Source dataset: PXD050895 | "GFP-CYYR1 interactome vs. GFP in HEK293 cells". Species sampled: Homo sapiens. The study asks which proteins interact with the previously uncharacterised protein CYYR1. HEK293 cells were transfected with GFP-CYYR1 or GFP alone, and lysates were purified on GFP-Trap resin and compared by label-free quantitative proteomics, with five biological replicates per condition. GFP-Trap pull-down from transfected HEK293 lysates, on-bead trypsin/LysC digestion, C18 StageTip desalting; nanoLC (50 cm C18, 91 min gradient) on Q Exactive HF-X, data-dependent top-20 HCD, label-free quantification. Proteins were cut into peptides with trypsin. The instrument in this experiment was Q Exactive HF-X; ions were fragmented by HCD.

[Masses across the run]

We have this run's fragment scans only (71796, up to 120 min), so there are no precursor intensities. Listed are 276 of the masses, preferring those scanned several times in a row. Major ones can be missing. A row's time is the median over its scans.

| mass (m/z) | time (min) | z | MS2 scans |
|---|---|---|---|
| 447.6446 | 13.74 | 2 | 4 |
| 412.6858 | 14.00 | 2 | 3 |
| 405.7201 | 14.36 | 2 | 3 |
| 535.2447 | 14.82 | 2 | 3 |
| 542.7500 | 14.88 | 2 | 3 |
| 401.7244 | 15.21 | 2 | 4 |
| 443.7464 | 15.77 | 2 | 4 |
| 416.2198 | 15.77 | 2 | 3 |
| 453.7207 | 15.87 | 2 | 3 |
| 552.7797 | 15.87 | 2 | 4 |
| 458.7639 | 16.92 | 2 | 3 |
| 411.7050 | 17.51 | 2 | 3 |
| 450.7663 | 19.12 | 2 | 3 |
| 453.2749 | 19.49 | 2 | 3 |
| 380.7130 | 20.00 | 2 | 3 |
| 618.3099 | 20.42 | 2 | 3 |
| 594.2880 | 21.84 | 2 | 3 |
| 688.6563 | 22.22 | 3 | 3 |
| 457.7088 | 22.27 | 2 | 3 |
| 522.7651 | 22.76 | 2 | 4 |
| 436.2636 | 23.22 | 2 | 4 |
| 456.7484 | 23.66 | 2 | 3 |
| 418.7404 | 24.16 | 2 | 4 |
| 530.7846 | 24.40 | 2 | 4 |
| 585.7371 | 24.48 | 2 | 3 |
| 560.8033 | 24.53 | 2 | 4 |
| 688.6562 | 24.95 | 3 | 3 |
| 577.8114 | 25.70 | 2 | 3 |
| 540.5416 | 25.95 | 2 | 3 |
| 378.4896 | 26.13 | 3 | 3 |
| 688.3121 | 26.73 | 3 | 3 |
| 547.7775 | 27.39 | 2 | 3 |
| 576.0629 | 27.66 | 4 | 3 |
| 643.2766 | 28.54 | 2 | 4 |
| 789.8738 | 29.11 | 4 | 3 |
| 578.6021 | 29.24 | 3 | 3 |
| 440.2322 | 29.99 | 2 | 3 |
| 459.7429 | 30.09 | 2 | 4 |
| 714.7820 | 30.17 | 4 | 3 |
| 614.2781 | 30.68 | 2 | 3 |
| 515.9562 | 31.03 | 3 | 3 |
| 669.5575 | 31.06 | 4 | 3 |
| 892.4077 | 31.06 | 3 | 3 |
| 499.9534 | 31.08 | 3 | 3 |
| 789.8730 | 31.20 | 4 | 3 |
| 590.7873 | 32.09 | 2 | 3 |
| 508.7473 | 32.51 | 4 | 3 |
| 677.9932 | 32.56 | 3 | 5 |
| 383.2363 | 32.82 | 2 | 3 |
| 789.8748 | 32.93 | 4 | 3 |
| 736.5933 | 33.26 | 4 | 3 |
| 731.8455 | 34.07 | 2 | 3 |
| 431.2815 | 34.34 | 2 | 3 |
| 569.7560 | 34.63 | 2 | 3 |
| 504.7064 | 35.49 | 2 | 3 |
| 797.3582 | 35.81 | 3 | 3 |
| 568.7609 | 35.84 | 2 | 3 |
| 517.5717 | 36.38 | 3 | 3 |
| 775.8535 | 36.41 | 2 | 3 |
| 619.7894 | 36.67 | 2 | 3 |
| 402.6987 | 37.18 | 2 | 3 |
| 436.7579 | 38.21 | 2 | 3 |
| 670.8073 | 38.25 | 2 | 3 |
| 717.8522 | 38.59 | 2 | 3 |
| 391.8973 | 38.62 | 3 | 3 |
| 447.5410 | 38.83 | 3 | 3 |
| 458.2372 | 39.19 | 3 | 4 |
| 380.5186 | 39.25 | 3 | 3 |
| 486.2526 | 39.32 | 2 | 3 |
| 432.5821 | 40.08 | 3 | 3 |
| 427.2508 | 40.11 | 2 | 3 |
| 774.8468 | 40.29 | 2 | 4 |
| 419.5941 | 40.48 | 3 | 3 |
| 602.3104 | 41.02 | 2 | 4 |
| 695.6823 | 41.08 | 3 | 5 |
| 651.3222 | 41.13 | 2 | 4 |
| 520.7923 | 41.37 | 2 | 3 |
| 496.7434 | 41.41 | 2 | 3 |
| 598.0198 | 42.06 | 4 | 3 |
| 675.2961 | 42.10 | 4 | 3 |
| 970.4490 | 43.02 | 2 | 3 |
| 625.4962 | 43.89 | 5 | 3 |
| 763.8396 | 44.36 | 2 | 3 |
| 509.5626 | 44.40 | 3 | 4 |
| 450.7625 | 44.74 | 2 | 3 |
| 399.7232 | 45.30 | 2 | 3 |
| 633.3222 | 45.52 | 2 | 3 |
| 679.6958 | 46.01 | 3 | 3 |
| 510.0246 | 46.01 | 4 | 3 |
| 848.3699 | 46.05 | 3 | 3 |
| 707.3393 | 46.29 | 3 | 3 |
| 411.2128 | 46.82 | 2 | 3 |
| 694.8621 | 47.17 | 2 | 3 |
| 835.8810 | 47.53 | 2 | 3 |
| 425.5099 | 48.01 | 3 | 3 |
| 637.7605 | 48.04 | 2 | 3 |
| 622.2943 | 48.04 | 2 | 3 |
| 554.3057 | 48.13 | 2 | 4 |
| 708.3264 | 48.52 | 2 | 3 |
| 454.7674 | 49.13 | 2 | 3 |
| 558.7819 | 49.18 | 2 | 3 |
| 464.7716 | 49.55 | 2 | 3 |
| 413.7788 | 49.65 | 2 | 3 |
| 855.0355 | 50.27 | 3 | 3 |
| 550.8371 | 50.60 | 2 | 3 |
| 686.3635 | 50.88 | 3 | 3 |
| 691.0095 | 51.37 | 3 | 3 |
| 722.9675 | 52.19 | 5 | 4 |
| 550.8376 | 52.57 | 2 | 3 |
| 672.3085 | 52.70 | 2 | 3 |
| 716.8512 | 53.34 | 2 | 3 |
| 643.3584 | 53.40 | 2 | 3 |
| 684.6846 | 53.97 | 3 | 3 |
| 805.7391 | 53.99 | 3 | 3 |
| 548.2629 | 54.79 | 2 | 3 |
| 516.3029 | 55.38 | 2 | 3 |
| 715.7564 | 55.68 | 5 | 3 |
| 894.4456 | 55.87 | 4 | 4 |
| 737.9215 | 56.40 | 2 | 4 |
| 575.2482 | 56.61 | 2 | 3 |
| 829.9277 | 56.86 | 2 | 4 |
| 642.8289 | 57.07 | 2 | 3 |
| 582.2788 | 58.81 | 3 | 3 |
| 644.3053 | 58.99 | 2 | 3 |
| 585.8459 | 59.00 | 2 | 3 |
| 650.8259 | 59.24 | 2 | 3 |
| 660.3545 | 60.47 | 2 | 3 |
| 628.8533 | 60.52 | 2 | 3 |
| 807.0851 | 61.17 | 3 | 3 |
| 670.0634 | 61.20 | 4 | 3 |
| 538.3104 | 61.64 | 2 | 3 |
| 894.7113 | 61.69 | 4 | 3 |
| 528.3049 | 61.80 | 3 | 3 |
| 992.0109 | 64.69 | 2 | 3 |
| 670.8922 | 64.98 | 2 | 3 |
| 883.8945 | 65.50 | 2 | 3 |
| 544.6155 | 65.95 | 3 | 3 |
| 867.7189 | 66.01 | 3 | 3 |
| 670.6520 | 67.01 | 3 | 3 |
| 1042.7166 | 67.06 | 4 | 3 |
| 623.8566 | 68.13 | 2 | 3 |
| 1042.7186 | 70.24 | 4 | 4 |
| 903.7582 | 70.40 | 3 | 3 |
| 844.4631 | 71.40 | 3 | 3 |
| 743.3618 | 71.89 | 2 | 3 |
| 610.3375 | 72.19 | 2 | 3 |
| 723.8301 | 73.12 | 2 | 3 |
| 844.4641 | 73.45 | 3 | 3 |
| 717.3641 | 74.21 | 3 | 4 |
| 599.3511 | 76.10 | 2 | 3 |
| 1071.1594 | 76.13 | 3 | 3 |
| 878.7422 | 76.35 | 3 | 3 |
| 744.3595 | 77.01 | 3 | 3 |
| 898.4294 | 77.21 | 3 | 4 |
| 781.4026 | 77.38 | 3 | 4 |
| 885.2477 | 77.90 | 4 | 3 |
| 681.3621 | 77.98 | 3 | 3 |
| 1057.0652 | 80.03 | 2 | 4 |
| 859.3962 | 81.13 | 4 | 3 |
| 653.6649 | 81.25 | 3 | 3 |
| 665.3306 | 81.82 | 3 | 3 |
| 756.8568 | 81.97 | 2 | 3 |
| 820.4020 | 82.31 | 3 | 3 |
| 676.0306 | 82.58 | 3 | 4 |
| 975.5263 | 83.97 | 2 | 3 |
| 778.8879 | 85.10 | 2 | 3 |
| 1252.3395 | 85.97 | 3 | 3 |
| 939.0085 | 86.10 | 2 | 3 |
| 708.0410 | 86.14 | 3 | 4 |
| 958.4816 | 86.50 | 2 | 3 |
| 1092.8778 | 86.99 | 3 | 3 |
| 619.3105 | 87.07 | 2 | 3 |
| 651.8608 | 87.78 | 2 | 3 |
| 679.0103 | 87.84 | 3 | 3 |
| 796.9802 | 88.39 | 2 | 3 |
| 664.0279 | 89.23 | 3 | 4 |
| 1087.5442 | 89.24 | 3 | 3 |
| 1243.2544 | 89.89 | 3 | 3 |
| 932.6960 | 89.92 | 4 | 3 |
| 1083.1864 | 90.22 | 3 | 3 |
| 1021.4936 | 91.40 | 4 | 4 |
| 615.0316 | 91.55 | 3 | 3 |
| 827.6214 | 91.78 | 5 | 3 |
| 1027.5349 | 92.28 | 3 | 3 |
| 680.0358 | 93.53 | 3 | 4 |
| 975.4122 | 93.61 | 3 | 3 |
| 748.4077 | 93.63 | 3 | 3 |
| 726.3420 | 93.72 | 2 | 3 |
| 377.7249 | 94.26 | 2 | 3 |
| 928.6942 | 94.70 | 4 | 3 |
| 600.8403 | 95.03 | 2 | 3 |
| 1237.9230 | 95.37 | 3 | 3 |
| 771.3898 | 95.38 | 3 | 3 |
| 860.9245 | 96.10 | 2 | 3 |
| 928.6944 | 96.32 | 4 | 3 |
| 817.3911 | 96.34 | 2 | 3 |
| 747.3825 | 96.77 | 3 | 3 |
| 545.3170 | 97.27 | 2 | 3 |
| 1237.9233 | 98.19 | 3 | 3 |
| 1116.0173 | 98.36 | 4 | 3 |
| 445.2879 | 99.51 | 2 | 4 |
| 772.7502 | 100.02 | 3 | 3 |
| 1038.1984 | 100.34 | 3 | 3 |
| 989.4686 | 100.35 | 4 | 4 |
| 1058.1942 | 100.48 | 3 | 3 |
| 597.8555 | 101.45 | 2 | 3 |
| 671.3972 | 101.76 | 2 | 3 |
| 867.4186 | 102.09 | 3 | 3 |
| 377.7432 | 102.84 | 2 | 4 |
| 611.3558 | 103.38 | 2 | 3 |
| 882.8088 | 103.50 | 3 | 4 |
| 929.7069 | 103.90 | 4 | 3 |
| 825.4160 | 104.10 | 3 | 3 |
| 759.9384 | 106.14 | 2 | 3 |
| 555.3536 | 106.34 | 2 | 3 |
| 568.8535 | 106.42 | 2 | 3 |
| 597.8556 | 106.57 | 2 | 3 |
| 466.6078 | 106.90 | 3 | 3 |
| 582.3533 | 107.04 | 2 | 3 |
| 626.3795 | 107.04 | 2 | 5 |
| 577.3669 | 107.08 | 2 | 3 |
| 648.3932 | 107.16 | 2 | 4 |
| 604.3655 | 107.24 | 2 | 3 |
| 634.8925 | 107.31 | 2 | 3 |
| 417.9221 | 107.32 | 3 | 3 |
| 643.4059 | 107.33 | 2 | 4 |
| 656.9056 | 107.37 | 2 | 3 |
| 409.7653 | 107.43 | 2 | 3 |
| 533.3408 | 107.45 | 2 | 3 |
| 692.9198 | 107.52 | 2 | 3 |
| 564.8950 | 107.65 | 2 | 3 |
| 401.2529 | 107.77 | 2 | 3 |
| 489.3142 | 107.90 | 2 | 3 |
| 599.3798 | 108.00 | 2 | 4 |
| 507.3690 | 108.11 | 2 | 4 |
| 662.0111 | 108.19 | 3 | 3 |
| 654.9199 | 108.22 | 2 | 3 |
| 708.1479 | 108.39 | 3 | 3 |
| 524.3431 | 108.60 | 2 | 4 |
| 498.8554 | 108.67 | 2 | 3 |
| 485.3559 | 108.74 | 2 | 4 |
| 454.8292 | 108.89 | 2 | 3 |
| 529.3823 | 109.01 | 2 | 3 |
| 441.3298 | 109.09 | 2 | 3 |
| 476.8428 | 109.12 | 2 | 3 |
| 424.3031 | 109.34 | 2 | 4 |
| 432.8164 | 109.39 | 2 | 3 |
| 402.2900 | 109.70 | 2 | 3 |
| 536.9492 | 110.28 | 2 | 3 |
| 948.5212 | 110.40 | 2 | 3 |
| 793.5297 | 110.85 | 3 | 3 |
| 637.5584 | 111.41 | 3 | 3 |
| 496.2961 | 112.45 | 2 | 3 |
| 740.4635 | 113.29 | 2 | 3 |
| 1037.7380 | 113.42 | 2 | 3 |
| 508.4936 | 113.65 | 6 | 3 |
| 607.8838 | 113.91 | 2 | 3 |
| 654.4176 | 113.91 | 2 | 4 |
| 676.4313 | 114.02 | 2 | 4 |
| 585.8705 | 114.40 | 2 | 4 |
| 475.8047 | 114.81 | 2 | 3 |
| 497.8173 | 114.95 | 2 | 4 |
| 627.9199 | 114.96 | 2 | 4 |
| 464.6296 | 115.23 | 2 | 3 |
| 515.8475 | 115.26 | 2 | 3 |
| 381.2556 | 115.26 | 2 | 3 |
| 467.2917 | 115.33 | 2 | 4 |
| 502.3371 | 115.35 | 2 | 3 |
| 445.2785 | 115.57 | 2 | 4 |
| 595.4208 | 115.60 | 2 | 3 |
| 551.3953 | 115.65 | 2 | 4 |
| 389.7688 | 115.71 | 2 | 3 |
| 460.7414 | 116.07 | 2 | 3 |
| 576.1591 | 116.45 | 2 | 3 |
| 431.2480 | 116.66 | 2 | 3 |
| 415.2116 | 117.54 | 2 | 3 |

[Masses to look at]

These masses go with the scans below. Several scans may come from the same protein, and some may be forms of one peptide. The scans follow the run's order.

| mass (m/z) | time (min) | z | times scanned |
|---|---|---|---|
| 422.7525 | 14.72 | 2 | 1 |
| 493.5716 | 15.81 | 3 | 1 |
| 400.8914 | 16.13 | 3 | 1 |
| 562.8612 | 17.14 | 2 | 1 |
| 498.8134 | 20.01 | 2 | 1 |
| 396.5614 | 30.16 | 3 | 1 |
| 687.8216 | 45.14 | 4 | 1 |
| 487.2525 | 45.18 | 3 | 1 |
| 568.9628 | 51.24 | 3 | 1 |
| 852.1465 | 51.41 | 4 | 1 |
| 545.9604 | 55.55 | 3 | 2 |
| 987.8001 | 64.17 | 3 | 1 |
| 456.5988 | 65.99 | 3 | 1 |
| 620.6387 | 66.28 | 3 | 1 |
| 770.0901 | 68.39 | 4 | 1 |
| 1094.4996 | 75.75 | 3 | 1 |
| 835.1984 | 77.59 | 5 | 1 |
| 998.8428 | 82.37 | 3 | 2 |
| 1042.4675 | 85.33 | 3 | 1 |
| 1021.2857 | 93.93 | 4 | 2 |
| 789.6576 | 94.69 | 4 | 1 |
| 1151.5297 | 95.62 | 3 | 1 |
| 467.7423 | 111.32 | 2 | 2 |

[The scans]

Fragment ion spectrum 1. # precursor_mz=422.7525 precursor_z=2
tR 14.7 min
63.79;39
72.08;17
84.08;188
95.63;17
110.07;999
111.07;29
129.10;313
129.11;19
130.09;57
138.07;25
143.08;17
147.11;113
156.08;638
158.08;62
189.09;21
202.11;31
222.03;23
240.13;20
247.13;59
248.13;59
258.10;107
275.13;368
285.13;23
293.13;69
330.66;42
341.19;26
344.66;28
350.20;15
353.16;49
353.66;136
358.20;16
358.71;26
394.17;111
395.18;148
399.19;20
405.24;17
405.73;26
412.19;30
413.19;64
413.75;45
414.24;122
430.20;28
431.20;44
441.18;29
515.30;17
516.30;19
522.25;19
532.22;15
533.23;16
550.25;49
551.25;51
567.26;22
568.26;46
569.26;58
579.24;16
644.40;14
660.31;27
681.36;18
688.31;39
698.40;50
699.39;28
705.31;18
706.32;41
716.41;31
Ion assignments: 72.08 V immonium, 84.08 K-NH3 immonium, 129.10 y1-H2O, 129.11 R immonium, 130.09 y1-NH3, 147.11 y1, 341.19 b6-NH3^2, 350.20 y6-NH3^2, 358.71 y6^2, 413.75 precursor-H2O^2, 414.24 precursor-NH3^2, 681.36 b6-NH3, 698.40 b6, 699.39 y6-NH3, 716.41 y6
Interpretation: KDRVAQK
Match probability: 70%
Other candidates: something else, 30%

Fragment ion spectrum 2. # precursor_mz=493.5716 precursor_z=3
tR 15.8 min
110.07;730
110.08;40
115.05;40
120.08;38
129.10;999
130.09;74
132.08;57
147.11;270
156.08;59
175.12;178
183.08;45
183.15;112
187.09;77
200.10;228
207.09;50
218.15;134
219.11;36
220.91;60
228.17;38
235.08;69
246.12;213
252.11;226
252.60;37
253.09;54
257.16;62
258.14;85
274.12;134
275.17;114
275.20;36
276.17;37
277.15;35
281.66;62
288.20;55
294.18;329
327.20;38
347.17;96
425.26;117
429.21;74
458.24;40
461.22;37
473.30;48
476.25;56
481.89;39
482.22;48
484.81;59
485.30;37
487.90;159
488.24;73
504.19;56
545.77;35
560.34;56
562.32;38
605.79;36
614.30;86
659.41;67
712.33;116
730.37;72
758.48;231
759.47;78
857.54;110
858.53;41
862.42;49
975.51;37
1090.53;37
Ion assignments: 110.07 H immonium, 175.12 y1, 235.08 b2-NH3, 252.11 b2, 252.60 b4^2, 281.66 y4^2, 288.20 y2, 425.26 y3, 487.90 precursor-NH3^3, 504.19 b4, 545.77 y9^2, 562.32 y4, 605.79 y10-NH3^2, 614.30 y10^2, 862.42 y7, 975.51 y8, 1090.53 y9
Interpretation: HNHDLGENHHLR
Match probability: 99%

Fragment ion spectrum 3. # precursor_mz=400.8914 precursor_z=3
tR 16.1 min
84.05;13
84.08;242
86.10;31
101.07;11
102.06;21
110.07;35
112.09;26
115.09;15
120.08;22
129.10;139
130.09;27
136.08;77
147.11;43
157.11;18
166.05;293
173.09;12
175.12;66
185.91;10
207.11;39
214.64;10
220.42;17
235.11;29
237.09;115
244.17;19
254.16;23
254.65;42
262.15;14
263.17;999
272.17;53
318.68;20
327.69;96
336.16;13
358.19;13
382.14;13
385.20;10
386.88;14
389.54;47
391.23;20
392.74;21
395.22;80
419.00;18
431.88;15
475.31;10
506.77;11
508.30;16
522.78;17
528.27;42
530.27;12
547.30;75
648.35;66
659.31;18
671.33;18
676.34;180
Ion assignments: 84.05 E-H2O immonium, 84.08 K-NH3 immonium, 102.06 E immonium, 112.09 R-NH3 immonium, 120.08 F immonium, 157.11 y1-H2O, 175.12 y1, 214.64 y3^2, 254.16 y2-H2O, 254.65 y4-NH3^2, 263.17 y4^2, 272.17 y2, 318.68 y5-H2O^2, 327.69 y5^2, 358.19 y8^3, 385.20 y6^2, 395.22 precursor-NH3^3, 508.30 y4-NH3, 528.27 y8-NH3^2, 530.27 b4-NH3, 547.30 b4, 648.35 a5, 659.31 b5-NH3, 676.34 b5
Interpretation: KFRDEPRPR
Match probability: 99%

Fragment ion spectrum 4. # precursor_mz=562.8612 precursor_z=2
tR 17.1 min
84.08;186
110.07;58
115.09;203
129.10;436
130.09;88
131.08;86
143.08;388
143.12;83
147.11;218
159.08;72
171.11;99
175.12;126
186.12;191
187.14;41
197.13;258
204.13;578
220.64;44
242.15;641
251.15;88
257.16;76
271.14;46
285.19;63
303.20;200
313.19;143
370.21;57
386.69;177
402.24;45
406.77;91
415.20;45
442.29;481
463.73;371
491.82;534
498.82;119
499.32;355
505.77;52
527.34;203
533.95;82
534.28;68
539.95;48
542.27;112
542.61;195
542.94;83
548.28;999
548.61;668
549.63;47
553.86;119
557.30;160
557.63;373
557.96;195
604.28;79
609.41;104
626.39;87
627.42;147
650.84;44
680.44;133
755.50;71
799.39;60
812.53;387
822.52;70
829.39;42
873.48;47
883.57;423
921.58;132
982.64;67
Ion assignments: 84.08 K-NH3 immonium, 115.09 a2, 129.10 y1-H2O, 130.09 y1-NH3, 143.08 b2, 143.12 int. AV-CO, 147.11 y1, 171.11 int. AV, 186.12 y2-H2O, 197.13 int. PV, 204.13 y2, 242.15 b3, 257.16 int. AGK, 285.19 y3-H2O, 303.20 y3, 313.19 b4, 370.21 b5, 406.77 y8^2, 442.29 y9^2, 491.82 y10^2, 499.32 y5, 527.34 y11^2, 553.86 precursor-H2O^2, 627.42 y6, 812.53 y8, 822.52 b9, 883.57 y9, 921.58 b10, 982.64 y10
Interpretation: AAVAGKKPVVGK
Match probability: 99%

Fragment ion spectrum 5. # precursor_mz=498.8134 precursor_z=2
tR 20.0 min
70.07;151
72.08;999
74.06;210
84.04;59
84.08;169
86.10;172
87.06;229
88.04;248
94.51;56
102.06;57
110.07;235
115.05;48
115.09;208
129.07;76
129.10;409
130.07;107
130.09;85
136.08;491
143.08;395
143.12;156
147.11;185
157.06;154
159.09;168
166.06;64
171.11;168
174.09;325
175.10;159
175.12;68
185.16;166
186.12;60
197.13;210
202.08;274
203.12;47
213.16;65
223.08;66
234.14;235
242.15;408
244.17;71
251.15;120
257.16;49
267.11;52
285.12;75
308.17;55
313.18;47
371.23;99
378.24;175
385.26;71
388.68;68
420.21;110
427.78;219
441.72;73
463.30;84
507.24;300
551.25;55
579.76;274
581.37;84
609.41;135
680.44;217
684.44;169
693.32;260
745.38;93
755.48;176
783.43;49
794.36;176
Against scan 4, this peptide measures about 128.10 Da lighter. The peaks in common include scan 4's b2, b3 and b4. Shifted by that mass, divided by the ion's charge: that scan's y5 to 371.23 (y4 here), y8 to 684.44 (y7 here), y9 to 755.48 (y8 here), y9^2 to 378.24 (y8^2 here), y10^2 to 427.78 (y9^2 here).
Ion assignments: 70.07 P immonium, 72.08 V immonium, 84.08 K-NH3 immonium, 115.09 a2, 143.08 b2, 242.15 b3, 257.16 int. AGK, 313.18 b4, 371.23 y4, 378.24 y8^2, 385.26 int. AGKK, 427.78 y9^2, 463.30 y10^2, 684.44 y7, 755.48 y8
Interpretation: AAVAGKKPVVG
Match probability: 99%

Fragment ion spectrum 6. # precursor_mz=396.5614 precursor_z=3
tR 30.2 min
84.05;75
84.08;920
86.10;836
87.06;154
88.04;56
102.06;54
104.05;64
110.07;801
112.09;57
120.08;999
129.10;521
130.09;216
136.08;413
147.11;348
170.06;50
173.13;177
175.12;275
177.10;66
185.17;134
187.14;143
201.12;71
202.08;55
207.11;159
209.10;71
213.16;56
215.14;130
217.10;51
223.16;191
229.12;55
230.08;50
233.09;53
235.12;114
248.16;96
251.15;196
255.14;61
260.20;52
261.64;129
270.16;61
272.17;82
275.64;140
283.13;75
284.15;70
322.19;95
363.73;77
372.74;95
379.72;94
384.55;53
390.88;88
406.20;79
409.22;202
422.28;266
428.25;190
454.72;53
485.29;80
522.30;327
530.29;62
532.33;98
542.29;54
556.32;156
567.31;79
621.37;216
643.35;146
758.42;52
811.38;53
Ion assignments: 84.08 K-NH3 immonium, 86.10 L/I immonium, 110.07 H immonium, 112.09 R-NH3 immonium, 120.08 F immonium, 136.08 Y immonium, 175.12 y1, 185.17 int. VI-CO, 207.11 b4-NH3^2, 213.16 int. VI, 275.64 b5-NH3^2, 284.15 b5^2, 379.72 y6^2, 390.88 precursor-NH3^3, 409.22 y3, 428.25 y7^2, 522.30 y4, 530.29 y9^2, 621.37 y5, 758.42 y6
Interpretation: KGFPHVIYAR
Match probability: 99%

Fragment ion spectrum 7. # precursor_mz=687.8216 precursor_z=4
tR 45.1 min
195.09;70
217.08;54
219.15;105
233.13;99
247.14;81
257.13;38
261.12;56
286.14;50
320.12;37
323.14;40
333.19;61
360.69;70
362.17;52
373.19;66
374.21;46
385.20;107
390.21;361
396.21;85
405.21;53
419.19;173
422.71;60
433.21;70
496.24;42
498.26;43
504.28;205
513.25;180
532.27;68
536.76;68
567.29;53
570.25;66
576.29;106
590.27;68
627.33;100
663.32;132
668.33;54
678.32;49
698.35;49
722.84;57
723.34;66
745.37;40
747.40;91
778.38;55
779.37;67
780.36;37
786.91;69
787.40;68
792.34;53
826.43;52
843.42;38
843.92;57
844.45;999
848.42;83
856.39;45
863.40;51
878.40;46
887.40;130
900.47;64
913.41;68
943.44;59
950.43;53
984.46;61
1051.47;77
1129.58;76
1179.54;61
Ion assignments: no assignments
Interpretation: unassigned

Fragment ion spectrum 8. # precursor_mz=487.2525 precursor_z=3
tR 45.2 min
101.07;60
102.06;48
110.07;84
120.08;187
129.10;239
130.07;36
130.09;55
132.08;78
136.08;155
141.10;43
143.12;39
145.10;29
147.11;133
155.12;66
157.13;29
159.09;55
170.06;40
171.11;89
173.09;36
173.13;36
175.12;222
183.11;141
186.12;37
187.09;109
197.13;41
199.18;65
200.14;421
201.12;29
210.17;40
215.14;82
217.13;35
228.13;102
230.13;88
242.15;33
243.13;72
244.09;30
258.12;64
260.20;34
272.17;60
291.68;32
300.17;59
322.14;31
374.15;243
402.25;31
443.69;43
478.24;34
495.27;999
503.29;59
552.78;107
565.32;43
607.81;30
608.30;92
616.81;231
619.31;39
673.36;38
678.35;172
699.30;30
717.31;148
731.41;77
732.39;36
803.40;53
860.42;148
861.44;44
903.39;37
Ion assignments: 101.07 Q immonium, 120.08 F immonium, 136.08 Y immonium, 175.12 y1, 200.14 a2, 228.13 b2, 242.15 int. LQ, 244.09 int. QD, 272.17 y2, 291.68 y5^2, 495.27 y8^2, 552.78 y9^2, 565.32 y5-NH3, 607.81 y10-H2O^2, 608.30 y10-NH3^2, 616.81 y10^2
Interpretation: NLQDPFYPRGPR
Match probability: 99%

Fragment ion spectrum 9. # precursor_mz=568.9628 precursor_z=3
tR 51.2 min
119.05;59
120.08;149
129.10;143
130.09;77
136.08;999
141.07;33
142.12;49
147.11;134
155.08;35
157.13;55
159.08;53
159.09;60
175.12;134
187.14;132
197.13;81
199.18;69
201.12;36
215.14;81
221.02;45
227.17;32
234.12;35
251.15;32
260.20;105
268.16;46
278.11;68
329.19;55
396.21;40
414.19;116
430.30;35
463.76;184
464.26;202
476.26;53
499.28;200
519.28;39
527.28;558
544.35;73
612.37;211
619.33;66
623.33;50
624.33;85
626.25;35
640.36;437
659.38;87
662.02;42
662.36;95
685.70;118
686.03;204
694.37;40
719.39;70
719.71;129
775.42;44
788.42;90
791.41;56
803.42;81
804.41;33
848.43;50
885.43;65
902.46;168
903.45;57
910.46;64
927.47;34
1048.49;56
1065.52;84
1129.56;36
Ion assignments: 129.10 y1-H2O, 130.09 y1-NH3, 136.08 Y immonium, 147.11 y1, 155.08 int. GP, 187.14 y3^2, 199.18 int. II-CO, 227.17 int. II, 260.20 y2, 278.11 int. YN, 414.19 b4, 430.30 y4, 499.28 a5, 527.28 b5, 544.35 y5, 612.37 a6, 623.33 b6-NH3, 640.36 b6, 659.38 y6, 788.42 y7, 803.42 b7, 885.43 y8-NH3, 902.46 y8, 1048.49 y9-NH3, 1065.52 y9
Interpretation: RGPCIIYNEDNGIIK
Match probability: 99%

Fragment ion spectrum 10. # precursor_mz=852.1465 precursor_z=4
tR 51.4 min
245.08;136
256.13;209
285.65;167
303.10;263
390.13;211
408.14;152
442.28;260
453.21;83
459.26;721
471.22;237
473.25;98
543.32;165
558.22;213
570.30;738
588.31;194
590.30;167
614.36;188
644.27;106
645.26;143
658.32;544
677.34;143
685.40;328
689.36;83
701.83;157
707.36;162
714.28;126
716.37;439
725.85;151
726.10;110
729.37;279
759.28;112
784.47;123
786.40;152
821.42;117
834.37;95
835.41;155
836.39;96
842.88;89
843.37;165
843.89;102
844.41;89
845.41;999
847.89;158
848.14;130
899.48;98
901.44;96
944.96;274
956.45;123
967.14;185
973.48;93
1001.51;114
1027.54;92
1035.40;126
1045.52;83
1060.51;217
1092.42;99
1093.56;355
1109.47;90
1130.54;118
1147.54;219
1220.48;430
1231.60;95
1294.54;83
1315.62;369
Ion assignments: 245.08 b2, 285.65 y5^2, 390.13 b3-H2O, 408.14 b3, 473.25 y4, 570.30 y5, 644.27 b5, 689.36 y12^2, 707.36 y6, 729.37 y20^3, 759.28 b6, 786.40 y14^2, 835.41 y7, 847.89 precursor-NH3^4, 848.14 precursor-NH3^4 M+1, 901.44 y16^2, 944.96 y17^2, 967.14 y26^3, 1001.51 y18^2, 1035.40 b8, 1092.42 b9, 1093.56 y20^2, 1220.48 b10, 1315.62 y24-NH3^2
Interpretation: DEYVHDFEGQPSLSTEGHSIQTIQHPPSNR
Match probability: 99%

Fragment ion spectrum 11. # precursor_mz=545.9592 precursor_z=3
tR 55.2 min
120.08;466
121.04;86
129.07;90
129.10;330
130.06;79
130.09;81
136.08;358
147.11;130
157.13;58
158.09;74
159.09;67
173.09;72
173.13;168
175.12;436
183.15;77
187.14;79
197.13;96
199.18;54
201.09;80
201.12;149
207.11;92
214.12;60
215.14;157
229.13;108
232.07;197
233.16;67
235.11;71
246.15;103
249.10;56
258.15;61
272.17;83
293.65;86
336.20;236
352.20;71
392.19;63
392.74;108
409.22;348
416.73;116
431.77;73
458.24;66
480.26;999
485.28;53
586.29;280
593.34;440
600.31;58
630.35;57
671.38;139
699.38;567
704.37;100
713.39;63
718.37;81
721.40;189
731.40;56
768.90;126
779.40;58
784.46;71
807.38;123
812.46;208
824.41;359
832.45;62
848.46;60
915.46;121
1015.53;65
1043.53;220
Ion assignments: 136.08 Y immonium, 158.09 y1-NH3, 173.13 a2, 175.12 y1, 201.12 b2, 207.11 int. AY-CO, 229.13 y2-NH3, 232.07 int. CQ, 235.11 int. AY, 246.15 y2, 293.65 b5^2, 392.19 y3-NH3, 409.22 y3, 458.24 b8^2, 480.26 y4, 586.29 b5, 593.34 y5, 671.38 a6, 699.38 b6, 704.37 y6-NH3, 718.37 y12^2, 721.40 y6, 768.90 y13^2, 784.46 a7, 807.38 y7-NH3, 812.46 b7, 824.41 y7, 915.46 b8, 1015.53 a9, 1043.53 b9
Interpretation: VTNRDIICQIAYAR
Match probability: 99%

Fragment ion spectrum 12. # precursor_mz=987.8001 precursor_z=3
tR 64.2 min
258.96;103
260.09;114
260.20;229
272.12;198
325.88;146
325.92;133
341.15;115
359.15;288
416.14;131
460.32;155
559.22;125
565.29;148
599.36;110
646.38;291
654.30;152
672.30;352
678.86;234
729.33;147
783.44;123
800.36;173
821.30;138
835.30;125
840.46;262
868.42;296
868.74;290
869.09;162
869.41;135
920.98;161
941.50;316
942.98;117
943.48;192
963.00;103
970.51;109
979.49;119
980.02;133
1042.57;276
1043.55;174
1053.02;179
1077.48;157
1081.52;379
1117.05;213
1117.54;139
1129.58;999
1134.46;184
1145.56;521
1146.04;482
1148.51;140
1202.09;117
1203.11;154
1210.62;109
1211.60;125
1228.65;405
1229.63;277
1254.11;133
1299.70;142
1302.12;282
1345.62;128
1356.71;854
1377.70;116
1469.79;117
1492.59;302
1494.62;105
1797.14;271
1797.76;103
Ion assignments: 260.09 int. GDS, 260.20 y2, 272.12 b3, 341.15 b4-H2O, 359.15 b4, 416.14 int. ADND, 460.32 y4, 559.22 b6, 565.29 y11^2, 646.38 y6, 654.30 b7-H2O, 672.30 b7, 678.86 y14^2, 729.33 b8, 783.44 y7, 800.36 b9, 840.46 y8, 941.50 y9, 942.98 y19^2, 943.48 y19^2 M+1, 1042.57 y10, 1053.02 y21^2, 1077.48 b12, 1081.52 y22^2, 1117.05 y23^2, 1129.58 y11, 1145.56 y24^2, 1148.51 b13, 1202.09 y25^2, 1210.62 y12-H2O, 1228.65 y12, 1299.70 y13, 1302.12 y27^2, 1345.62 y28^2, 1356.71 y14, 1469.79 y15, 1492.59 b16
Interpretation: VGDSPCLGAGGYADNDIGAVSTTGHGESILK
Match probability: 99%

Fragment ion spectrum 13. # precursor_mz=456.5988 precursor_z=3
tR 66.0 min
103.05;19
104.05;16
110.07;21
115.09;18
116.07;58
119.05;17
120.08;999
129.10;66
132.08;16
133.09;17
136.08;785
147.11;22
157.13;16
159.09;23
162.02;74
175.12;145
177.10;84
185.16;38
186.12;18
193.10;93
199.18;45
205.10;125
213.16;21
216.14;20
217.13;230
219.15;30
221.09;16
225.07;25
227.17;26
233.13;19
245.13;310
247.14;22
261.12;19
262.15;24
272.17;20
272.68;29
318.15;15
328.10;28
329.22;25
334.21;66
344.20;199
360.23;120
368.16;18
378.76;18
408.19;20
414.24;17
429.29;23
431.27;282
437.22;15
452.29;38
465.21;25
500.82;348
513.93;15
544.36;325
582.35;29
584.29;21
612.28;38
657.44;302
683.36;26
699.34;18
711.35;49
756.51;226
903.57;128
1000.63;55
Ion assignments: 120.08 F immonium, 136.08 Y immonium, 175.12 y1, 177.10 a2, 185.16 int. VI-CO, 186.12 int. GK, 193.10 int. GY-CO, 199.18 int. II-CO, 205.10 b2, 213.16 int. VI, 216.14 y4^2, 217.13 int. PF-CO, 219.15 int. FV-CO, 221.09 int. GY, 227.17 int. II, 233.13 int. YP-CO, 245.13 int. PF, 247.14 int. FV, 261.12 int. YP, 272.68 y5^2, 318.15 int. GYP, 329.22 y6^2, 334.21 y9^3, 344.20 int. PFV, 360.23 y3, 368.16 b3, 378.76 y7^2, 408.19 int. YPF, 414.24 y4-NH3, 431.27 y4, 437.22 a4, 452.29 y8^2, 465.21 b4, 500.82 y9^2, 544.36 y5, 582.35 y10^2, 584.29 a5, 612.28 b5, 657.44 y6, 683.36 a6, 711.35 b6, 756.51 y7, 903.57 y8, 1000.63 y9
Interpretation: FGYPFVIIAGKR
Match probability: 99%

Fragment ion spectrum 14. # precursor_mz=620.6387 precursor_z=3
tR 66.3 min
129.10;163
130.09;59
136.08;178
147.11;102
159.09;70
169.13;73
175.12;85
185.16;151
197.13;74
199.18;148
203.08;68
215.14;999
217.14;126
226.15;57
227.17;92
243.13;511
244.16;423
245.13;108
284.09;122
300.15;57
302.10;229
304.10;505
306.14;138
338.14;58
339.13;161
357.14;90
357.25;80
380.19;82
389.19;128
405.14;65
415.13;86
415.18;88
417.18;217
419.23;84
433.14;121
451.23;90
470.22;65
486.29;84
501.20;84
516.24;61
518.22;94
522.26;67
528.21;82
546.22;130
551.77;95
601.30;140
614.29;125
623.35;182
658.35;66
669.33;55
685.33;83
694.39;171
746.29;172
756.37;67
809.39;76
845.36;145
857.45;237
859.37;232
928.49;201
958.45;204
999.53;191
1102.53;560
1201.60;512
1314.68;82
Ion assignments: 129.10 y1-H2O, 130.09 y1-NH3, 136.08 Y immonium, 147.11 y1, 203.08 int. VC, 215.14 a2, 217.14 int. MI-CO, 226.15 y2-H2O, 243.13 b2, 244.16 y2, 245.13 int. MI, 284.09 int. EGD-H2O, 300.15 b3, 302.10 int. EGD, 304.10 int. GDM, 306.14 int. AAY, 338.14 int. AHE, 357.25 y3, 380.19 int. HEL, 415.18 b4, 417.18 int. GDMI, 433.14 int. EGDM, 451.23 int. AHEL, 486.29 y4, 518.22 a5, 528.21 b5-H2O, 546.22 b5, 551.77 y10^2, 601.30 y11^2, 623.35 y5, 694.39 y6, 809.39 y15^2, 857.45 y7, 928.49 y8, 999.53 y9, 1102.53 y10, 1201.60 y11, 1314.68 y12
Interpretation: IEGDMIVCAAYAHELPK
Match probability: 99%

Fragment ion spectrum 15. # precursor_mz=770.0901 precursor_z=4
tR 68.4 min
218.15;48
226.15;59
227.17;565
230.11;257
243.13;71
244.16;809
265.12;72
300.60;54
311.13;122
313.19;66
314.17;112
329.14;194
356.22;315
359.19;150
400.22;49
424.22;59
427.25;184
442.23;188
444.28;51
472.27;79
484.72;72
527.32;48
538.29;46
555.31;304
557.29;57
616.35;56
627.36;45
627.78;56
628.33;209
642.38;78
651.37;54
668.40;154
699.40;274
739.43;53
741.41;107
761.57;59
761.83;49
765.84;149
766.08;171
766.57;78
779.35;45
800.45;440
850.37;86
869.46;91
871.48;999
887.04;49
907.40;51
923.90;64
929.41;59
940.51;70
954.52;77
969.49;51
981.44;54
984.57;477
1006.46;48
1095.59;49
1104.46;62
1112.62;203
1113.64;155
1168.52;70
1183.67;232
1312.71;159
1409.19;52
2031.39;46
Ion assignments: 218.15 y2, 265.12 a2, 484.72 b8-H2O^2, 765.84 precursor-NH3^4, 766.08 precursor-NH3^4 M+1, 850.37 y14^2, 923.90 y15^2, 1168.52 b19-NH3^2
Interpretation: EYKEAIHDMNFSNEDMIREFDNMAK
Match probability: 60%
Other candidates: something else, 40%
Probably co-isolated: LLEAQIATGGIIDPK, 2+, precursor 769.94. Ions: 227.17 b2, 244.16 y2, 356.22 b3, 359.19 y3, 427.25 b4, 555.31 b5, 668.40 b6, 699.40 y7, 739.43 b7, 800.45 y8, 871.48 y9, 954.52 b10, 984.57 y10, 1183.67 y12, 1312.71 y13

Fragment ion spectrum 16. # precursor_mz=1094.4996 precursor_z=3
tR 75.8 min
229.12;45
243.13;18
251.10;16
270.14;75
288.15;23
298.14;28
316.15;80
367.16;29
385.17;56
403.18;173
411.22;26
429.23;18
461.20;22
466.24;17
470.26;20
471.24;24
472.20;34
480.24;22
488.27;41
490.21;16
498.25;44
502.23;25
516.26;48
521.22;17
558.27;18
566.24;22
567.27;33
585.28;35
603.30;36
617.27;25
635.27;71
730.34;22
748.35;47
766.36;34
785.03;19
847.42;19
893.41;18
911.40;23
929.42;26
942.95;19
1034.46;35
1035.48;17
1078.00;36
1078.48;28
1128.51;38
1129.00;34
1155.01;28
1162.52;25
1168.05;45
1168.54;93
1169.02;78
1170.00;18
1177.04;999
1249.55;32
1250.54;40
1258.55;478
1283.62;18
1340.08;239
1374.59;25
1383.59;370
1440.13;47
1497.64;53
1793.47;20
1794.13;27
Ion assignments: 229.12 int. LD, 251.10 int. SY, 270.14 b3-H2O, 288.15 b3, 298.14 int. SLD-H2O, 316.15 int. SLD, 385.17 b4-H2O, 403.18 b4, 429.23 int. SLDL, 488.27 a5, 498.25 b5-H2O, 516.26 b5, 585.28 b6-H2O, 603.30 b6, 748.35 b7-H2O, 766.36 b7, 911.40 b8-H2O, 929.42 b8, 1034.46 y19^2, 1078.00 y20^2, 1128.51 y21^2, 1168.05 y22-H2O^2, 1168.54 y22-NH3^2, 1177.04 y22^2, 1249.55 y23-H2O^2, 1258.55 y23^2, 1340.08 y24^2, 1374.59 y25-H2O^2, 1383.59 y25^2, 1440.13 y26^2
Interpretation: SSLDLSYYPTSSSTSFMSSSSSSSSWLTRR
Match probability: 90%

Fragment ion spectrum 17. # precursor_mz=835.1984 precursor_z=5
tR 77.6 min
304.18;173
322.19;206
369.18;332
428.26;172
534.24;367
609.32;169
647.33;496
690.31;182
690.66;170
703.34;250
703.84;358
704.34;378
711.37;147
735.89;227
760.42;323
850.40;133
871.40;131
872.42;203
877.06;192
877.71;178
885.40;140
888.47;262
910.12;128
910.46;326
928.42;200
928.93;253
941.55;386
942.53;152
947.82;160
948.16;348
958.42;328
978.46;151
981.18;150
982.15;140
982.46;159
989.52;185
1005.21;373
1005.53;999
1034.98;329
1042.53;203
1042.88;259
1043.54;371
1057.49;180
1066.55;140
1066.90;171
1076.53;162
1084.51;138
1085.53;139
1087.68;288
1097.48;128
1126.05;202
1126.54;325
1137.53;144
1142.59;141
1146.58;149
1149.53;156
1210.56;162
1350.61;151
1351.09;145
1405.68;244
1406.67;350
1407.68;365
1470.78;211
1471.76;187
Ion assignments: no assignments
Interpretation: unassigned

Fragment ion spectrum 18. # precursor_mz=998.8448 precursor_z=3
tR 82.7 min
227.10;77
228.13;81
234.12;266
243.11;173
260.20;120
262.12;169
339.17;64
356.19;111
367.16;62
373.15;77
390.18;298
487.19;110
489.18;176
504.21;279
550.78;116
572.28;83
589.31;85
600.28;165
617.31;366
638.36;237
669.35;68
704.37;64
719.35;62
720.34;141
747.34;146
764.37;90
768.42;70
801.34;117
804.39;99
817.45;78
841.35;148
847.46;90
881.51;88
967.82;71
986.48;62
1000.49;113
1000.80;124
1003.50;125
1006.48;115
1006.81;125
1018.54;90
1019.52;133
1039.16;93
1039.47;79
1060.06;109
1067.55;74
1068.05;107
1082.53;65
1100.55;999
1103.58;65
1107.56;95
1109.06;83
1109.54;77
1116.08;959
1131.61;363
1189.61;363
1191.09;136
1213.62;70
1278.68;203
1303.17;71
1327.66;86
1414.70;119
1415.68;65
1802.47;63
Ion assignments: 228.13 int. NI, 234.12 a2, 243.11 int. QN, 260.20 y2, 262.12 b2, 356.19 int. QNI, 373.15 b3-NH3, 390.18 b3, 487.19 b4-NH3, 504.21 b4, 550.78 y10^2, 589.31 a5, 600.28 b5-NH3, 617.31 b5, 720.34 y6, 747.34 b6-NH3, 764.37 b6, 986.48 y9-NH3, 1003.50 y9, 1067.55 y20^2, 1068.05 y20^2 M+1, 1082.53 y10-H2O, 1100.55 y10, 1107.56 y21-NH3^2, 1116.08 y21^2, 1189.61 y22^2, 1213.62 y11, 1303.17 y24^2, 1327.66 y12, 1414.70 y13, 1415.68 b26-H2O^2
Interpretation: NFQNIFPPSATLHLSNIPPSVSEEDLK
Match probability: 99%

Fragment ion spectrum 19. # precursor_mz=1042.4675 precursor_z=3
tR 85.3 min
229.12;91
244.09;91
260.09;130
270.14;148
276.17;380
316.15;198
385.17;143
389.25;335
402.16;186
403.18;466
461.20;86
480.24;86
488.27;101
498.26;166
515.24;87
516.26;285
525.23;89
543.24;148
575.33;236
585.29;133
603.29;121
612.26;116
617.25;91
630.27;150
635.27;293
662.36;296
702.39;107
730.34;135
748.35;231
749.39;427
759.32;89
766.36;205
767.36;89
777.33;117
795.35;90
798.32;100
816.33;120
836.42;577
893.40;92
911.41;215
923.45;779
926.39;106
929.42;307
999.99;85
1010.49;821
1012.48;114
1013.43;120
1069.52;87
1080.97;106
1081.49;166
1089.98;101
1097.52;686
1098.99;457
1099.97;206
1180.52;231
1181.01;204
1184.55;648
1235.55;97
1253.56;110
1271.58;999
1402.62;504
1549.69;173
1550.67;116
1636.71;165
Compared with scan 16, this peptide measures about 156.10 Da lighter. The peaks in common include that scan's b4, b5, b6, b7 and b8. Moved by the same mass, divided by the ion's charge: scan 16's y22^2 to 1098.99 (y21^2 here), y23^2 to 1180.52 (y22^2 here).
Ion assignments: 229.12 int. LD, 270.14 b3-H2O, 276.17 y2, 316.15 int. SLD, 385.17 b4-H2O, 389.25 y3, 403.18 b4, 488.27 a5, 498.26 b5-H2O, 516.26 b5, 525.23 int. YYPT, 575.33 y4, 585.29 b6-H2O, 603.29 b6, 662.36 y5, 748.35 b7-H2O, 749.39 y6, 766.36 b7, 836.42 y7, 911.41 b8-H2O, 923.45 y8, 929.42 b8, 1010.49 y9, 1089.98 y21-H2O^2, 1097.52 y10, 1098.99 y21^2, 1180.52 y22^2, 1184.55 y11, 1253.56 y12-H2O, 1271.58 y12, 1402.62 y13, 1549.69 y14, 1636.71 y15
Interpretation: SSLDLSYYPTSSSTSFMSSSSSSSSWLTR
Match probability: 99%

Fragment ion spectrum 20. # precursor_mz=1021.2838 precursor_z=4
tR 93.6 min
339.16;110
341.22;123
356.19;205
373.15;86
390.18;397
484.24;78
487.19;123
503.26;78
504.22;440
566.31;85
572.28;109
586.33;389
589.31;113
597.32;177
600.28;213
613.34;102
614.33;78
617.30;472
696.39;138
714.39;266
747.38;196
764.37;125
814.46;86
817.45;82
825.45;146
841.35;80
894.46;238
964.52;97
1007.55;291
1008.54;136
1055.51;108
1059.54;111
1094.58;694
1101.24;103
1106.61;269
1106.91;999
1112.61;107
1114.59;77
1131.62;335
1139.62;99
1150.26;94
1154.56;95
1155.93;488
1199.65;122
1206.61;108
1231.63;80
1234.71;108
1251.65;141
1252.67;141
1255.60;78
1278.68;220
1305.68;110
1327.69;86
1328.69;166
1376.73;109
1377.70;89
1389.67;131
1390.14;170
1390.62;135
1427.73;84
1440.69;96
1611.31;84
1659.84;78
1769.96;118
Against scan 18, this peptide measures about 1087.59 Da heavier. Shared peaks include scan 18's b3, b4, b5 and b6. Shifted by that mass, divided by the ion's charge: that scan's y10^2 to 1094.58 (y21^2 here).
Ion assignments: 373.15 b3-NH3, 390.18 b3, 487.19 b4-NH3, 503.26 int. FQNI, 504.22 b4, 600.28 b5-NH3, 617.30 b5, 764.37 b6, 894.46 y9, 1007.55 y10, 1094.58 y21^2, 1106.61 y11, 1106.91 y32^3, 1155.93 y33^3, 1231.63 y35^3, 1234.71 y12, 1251.65 y24^2, 1376.73 y26^2, 1659.84 b30-NH3^2
Interpretation: NFQNIFPPSATLHLSNIPPSVSEEDLKVLFSSNGGVVK
Match probability: 90%

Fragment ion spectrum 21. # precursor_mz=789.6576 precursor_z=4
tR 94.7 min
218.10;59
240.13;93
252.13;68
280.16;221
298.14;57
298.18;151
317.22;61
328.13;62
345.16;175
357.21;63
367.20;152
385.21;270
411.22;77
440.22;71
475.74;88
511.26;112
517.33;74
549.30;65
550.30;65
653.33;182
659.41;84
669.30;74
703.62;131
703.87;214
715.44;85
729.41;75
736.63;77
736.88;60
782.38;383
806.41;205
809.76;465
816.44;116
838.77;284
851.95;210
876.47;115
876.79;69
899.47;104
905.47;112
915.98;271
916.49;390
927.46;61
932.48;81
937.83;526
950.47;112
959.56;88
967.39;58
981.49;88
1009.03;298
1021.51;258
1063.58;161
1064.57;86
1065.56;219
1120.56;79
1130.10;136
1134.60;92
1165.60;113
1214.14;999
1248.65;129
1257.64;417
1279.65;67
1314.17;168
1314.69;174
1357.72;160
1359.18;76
Ion assignments: 280.16 int. PSL-H2O, 298.18 int. PSL, 328.13 b3-NH3, 345.16 b3, 385.21 int. PSLS, 703.62 y24^4, 703.87 y24^4 M+1, 715.44 y6, 809.76 y20^3, 816.44 y13^2, 838.77 y21^3, 851.95 y14^2, 876.47 y22^3, 905.47 y23^3, 915.98 y15^2, 916.49 y15^2 M+1, 937.83 y24^3, 959.56 y8, 981.49 y25^3, 1009.03 y16^2, 1065.56 y17^2, 1130.10 y18^2, 1165.60 y19^2, 1214.14 y20^2, 1248.65 y21-H2O^2, 1257.64 y21^2, 1314.17 y22^2, 1357.72 y23^2
Interpretation: VNMPSLSPAELWQATNRWDLMGKELLR
Match probability: 99%
Probably co-isolated: HLVM(+15.99)GDIPAAVNAFQEAASLLGK, 3+, precursor 790.08. Ions: 317.22 y3, 517.33 y5, 659.41 y7, 669.30 b6, 782.38 b7, 950.47 b9, 1021.51 b10, 1063.58 y10

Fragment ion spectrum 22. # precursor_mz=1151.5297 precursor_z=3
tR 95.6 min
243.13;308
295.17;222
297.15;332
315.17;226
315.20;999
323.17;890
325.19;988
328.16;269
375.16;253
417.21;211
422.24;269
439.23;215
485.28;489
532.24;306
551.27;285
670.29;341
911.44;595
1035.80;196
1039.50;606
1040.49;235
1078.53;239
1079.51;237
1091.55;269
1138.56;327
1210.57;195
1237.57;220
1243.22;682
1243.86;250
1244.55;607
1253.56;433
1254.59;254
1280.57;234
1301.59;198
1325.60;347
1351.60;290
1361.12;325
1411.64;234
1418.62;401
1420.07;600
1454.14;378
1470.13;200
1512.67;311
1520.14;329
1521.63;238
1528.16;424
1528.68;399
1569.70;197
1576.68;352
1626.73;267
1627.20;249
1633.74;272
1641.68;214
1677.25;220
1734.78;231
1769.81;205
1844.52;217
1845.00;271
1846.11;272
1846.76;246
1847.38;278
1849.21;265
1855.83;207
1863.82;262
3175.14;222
Ion assignments: 417.21 int. PTFA, 439.23 y3, 532.24 int. PTFAD, 670.29 y5, 911.44 y8, 1039.50 y9, 1040.49 y18-H2O^2, 1138.56 y10, 1253.56 y11, 1280.57 b12-H2O, 1325.60 y23^2, 1361.12 y24^2, 1418.62 y25^2, 1454.14 y26^2, 1512.67 y13, 1569.70 y28-NH3^2, 1626.73 y29^2, 1769.81 y15
Interpretation: ISPTFADAYSNMGNTLKEMQDVQGALQCYTR
Match probability: 90%

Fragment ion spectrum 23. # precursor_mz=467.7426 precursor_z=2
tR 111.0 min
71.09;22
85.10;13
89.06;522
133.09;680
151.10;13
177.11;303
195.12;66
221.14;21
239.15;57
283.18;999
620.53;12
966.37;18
Ion assignments: no assignments
Interpretation: no confident match

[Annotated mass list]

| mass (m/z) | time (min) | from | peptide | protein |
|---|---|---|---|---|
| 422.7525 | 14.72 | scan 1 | KDRVAQK (uncertain) | RPL5, if the peptide is right |
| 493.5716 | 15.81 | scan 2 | HNHDLGENHHLR | PTBP1 (or a close relative) |
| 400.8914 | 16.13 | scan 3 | KFRDEPRPR | PARS2 |
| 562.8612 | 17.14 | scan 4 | AAVAGKKPVVGK | RPL4 |
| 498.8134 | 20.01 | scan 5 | AAVAGKKPVVG | RPL4 |
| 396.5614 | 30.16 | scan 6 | KGFPHVIYAR | SMAD4 |
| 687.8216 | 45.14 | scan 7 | unassigned | - |
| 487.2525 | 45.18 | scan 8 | NLQDPFYPRGPR | TCEAL4 (or a close relative) |
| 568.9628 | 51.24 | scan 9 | RGPCIIYNEDNGIIK | RPL4 |
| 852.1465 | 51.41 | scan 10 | DEYVHDFEGQPSLSTEGHSIQTIQHPPSNR | SMAD4 |
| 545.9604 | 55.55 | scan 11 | VTNRDIICQIAYAR | RPL5 |
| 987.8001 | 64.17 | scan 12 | VGDSPCLGAGGYADNDIGAVSTTGHGESILK | ASRGL1 |
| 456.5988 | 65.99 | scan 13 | FGYPFVIIAGKR | PARS2 |
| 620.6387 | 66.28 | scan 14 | IEGDMIVCAAYAHELPK | RPL5 |
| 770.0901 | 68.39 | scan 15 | EYKEAIHDMNFSNEDMIREFDNMAK (uncertain) | TCEAL4, if the peptide is right |
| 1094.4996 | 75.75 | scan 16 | SSLDLSYYPTSSSTSFMSSSSSSSSWLTRR | EMD |
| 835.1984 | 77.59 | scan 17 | unassigned | - |
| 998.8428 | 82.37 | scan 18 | NFQNIFPPSATLHLSNIPPSVSEEDLK | PTBP1 |
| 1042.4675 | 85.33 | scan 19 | SSLDLSYYPTSSSTSFMSSSSSSSSWLTR | EMD |
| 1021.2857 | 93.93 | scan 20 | NFQNIFPPSATLHLSNIPPSVSEEDLKVLFSSNGGVVK | PTBP1 |
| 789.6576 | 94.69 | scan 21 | VNMPSLSPAELWQATNRWDLMGKELLR | PARS2 |
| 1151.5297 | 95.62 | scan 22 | ISPTFADAYSNMGNTLKEMQDVQGALQCYTR | OGT |
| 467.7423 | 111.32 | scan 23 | unassigned | - |

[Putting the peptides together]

- Scans 2, 18 and 20: 3 peptides of Polypyrimidine tract-binding protein 1 (PTBP1, P26599). These scans cover residues 471-508 and 538-549 of its 557 residues. 1 of the peptides could also come from a close relative.
- Scans 3, 13 and 21: 3 peptides of Probable proline--tRNA ligase, mitochondrial (PARS2, Q7L3T8). These scans cover residues 117-143, 187-195 and 428-439 of its 475 residues.
- Scans 4, 5 and 9: 3 peptides of Large ribosomal subunit protein uL4 (RPL4, P36578). These scans cover residues 205-219 and 369-380 of its 427 residues.
- Scans 6 and 10: 2 peptides of Mothers against decapentaplegic homolog 4 (SMAD4, Q13485). These scans cover residues 88-97 and 160-189 of its 552 residues.
- Scans 11 and 14: 2 peptides of Large ribosomal subunit protein uL18 (RPL5, P46777). These scans cover residues 55-85 of its 297 residues. Scan 1 may belong here too.
- Scans 16 and 19: 2 peptides of Emerin (EMD, P50402). These scans cover residues 175-204 of its 254 residues.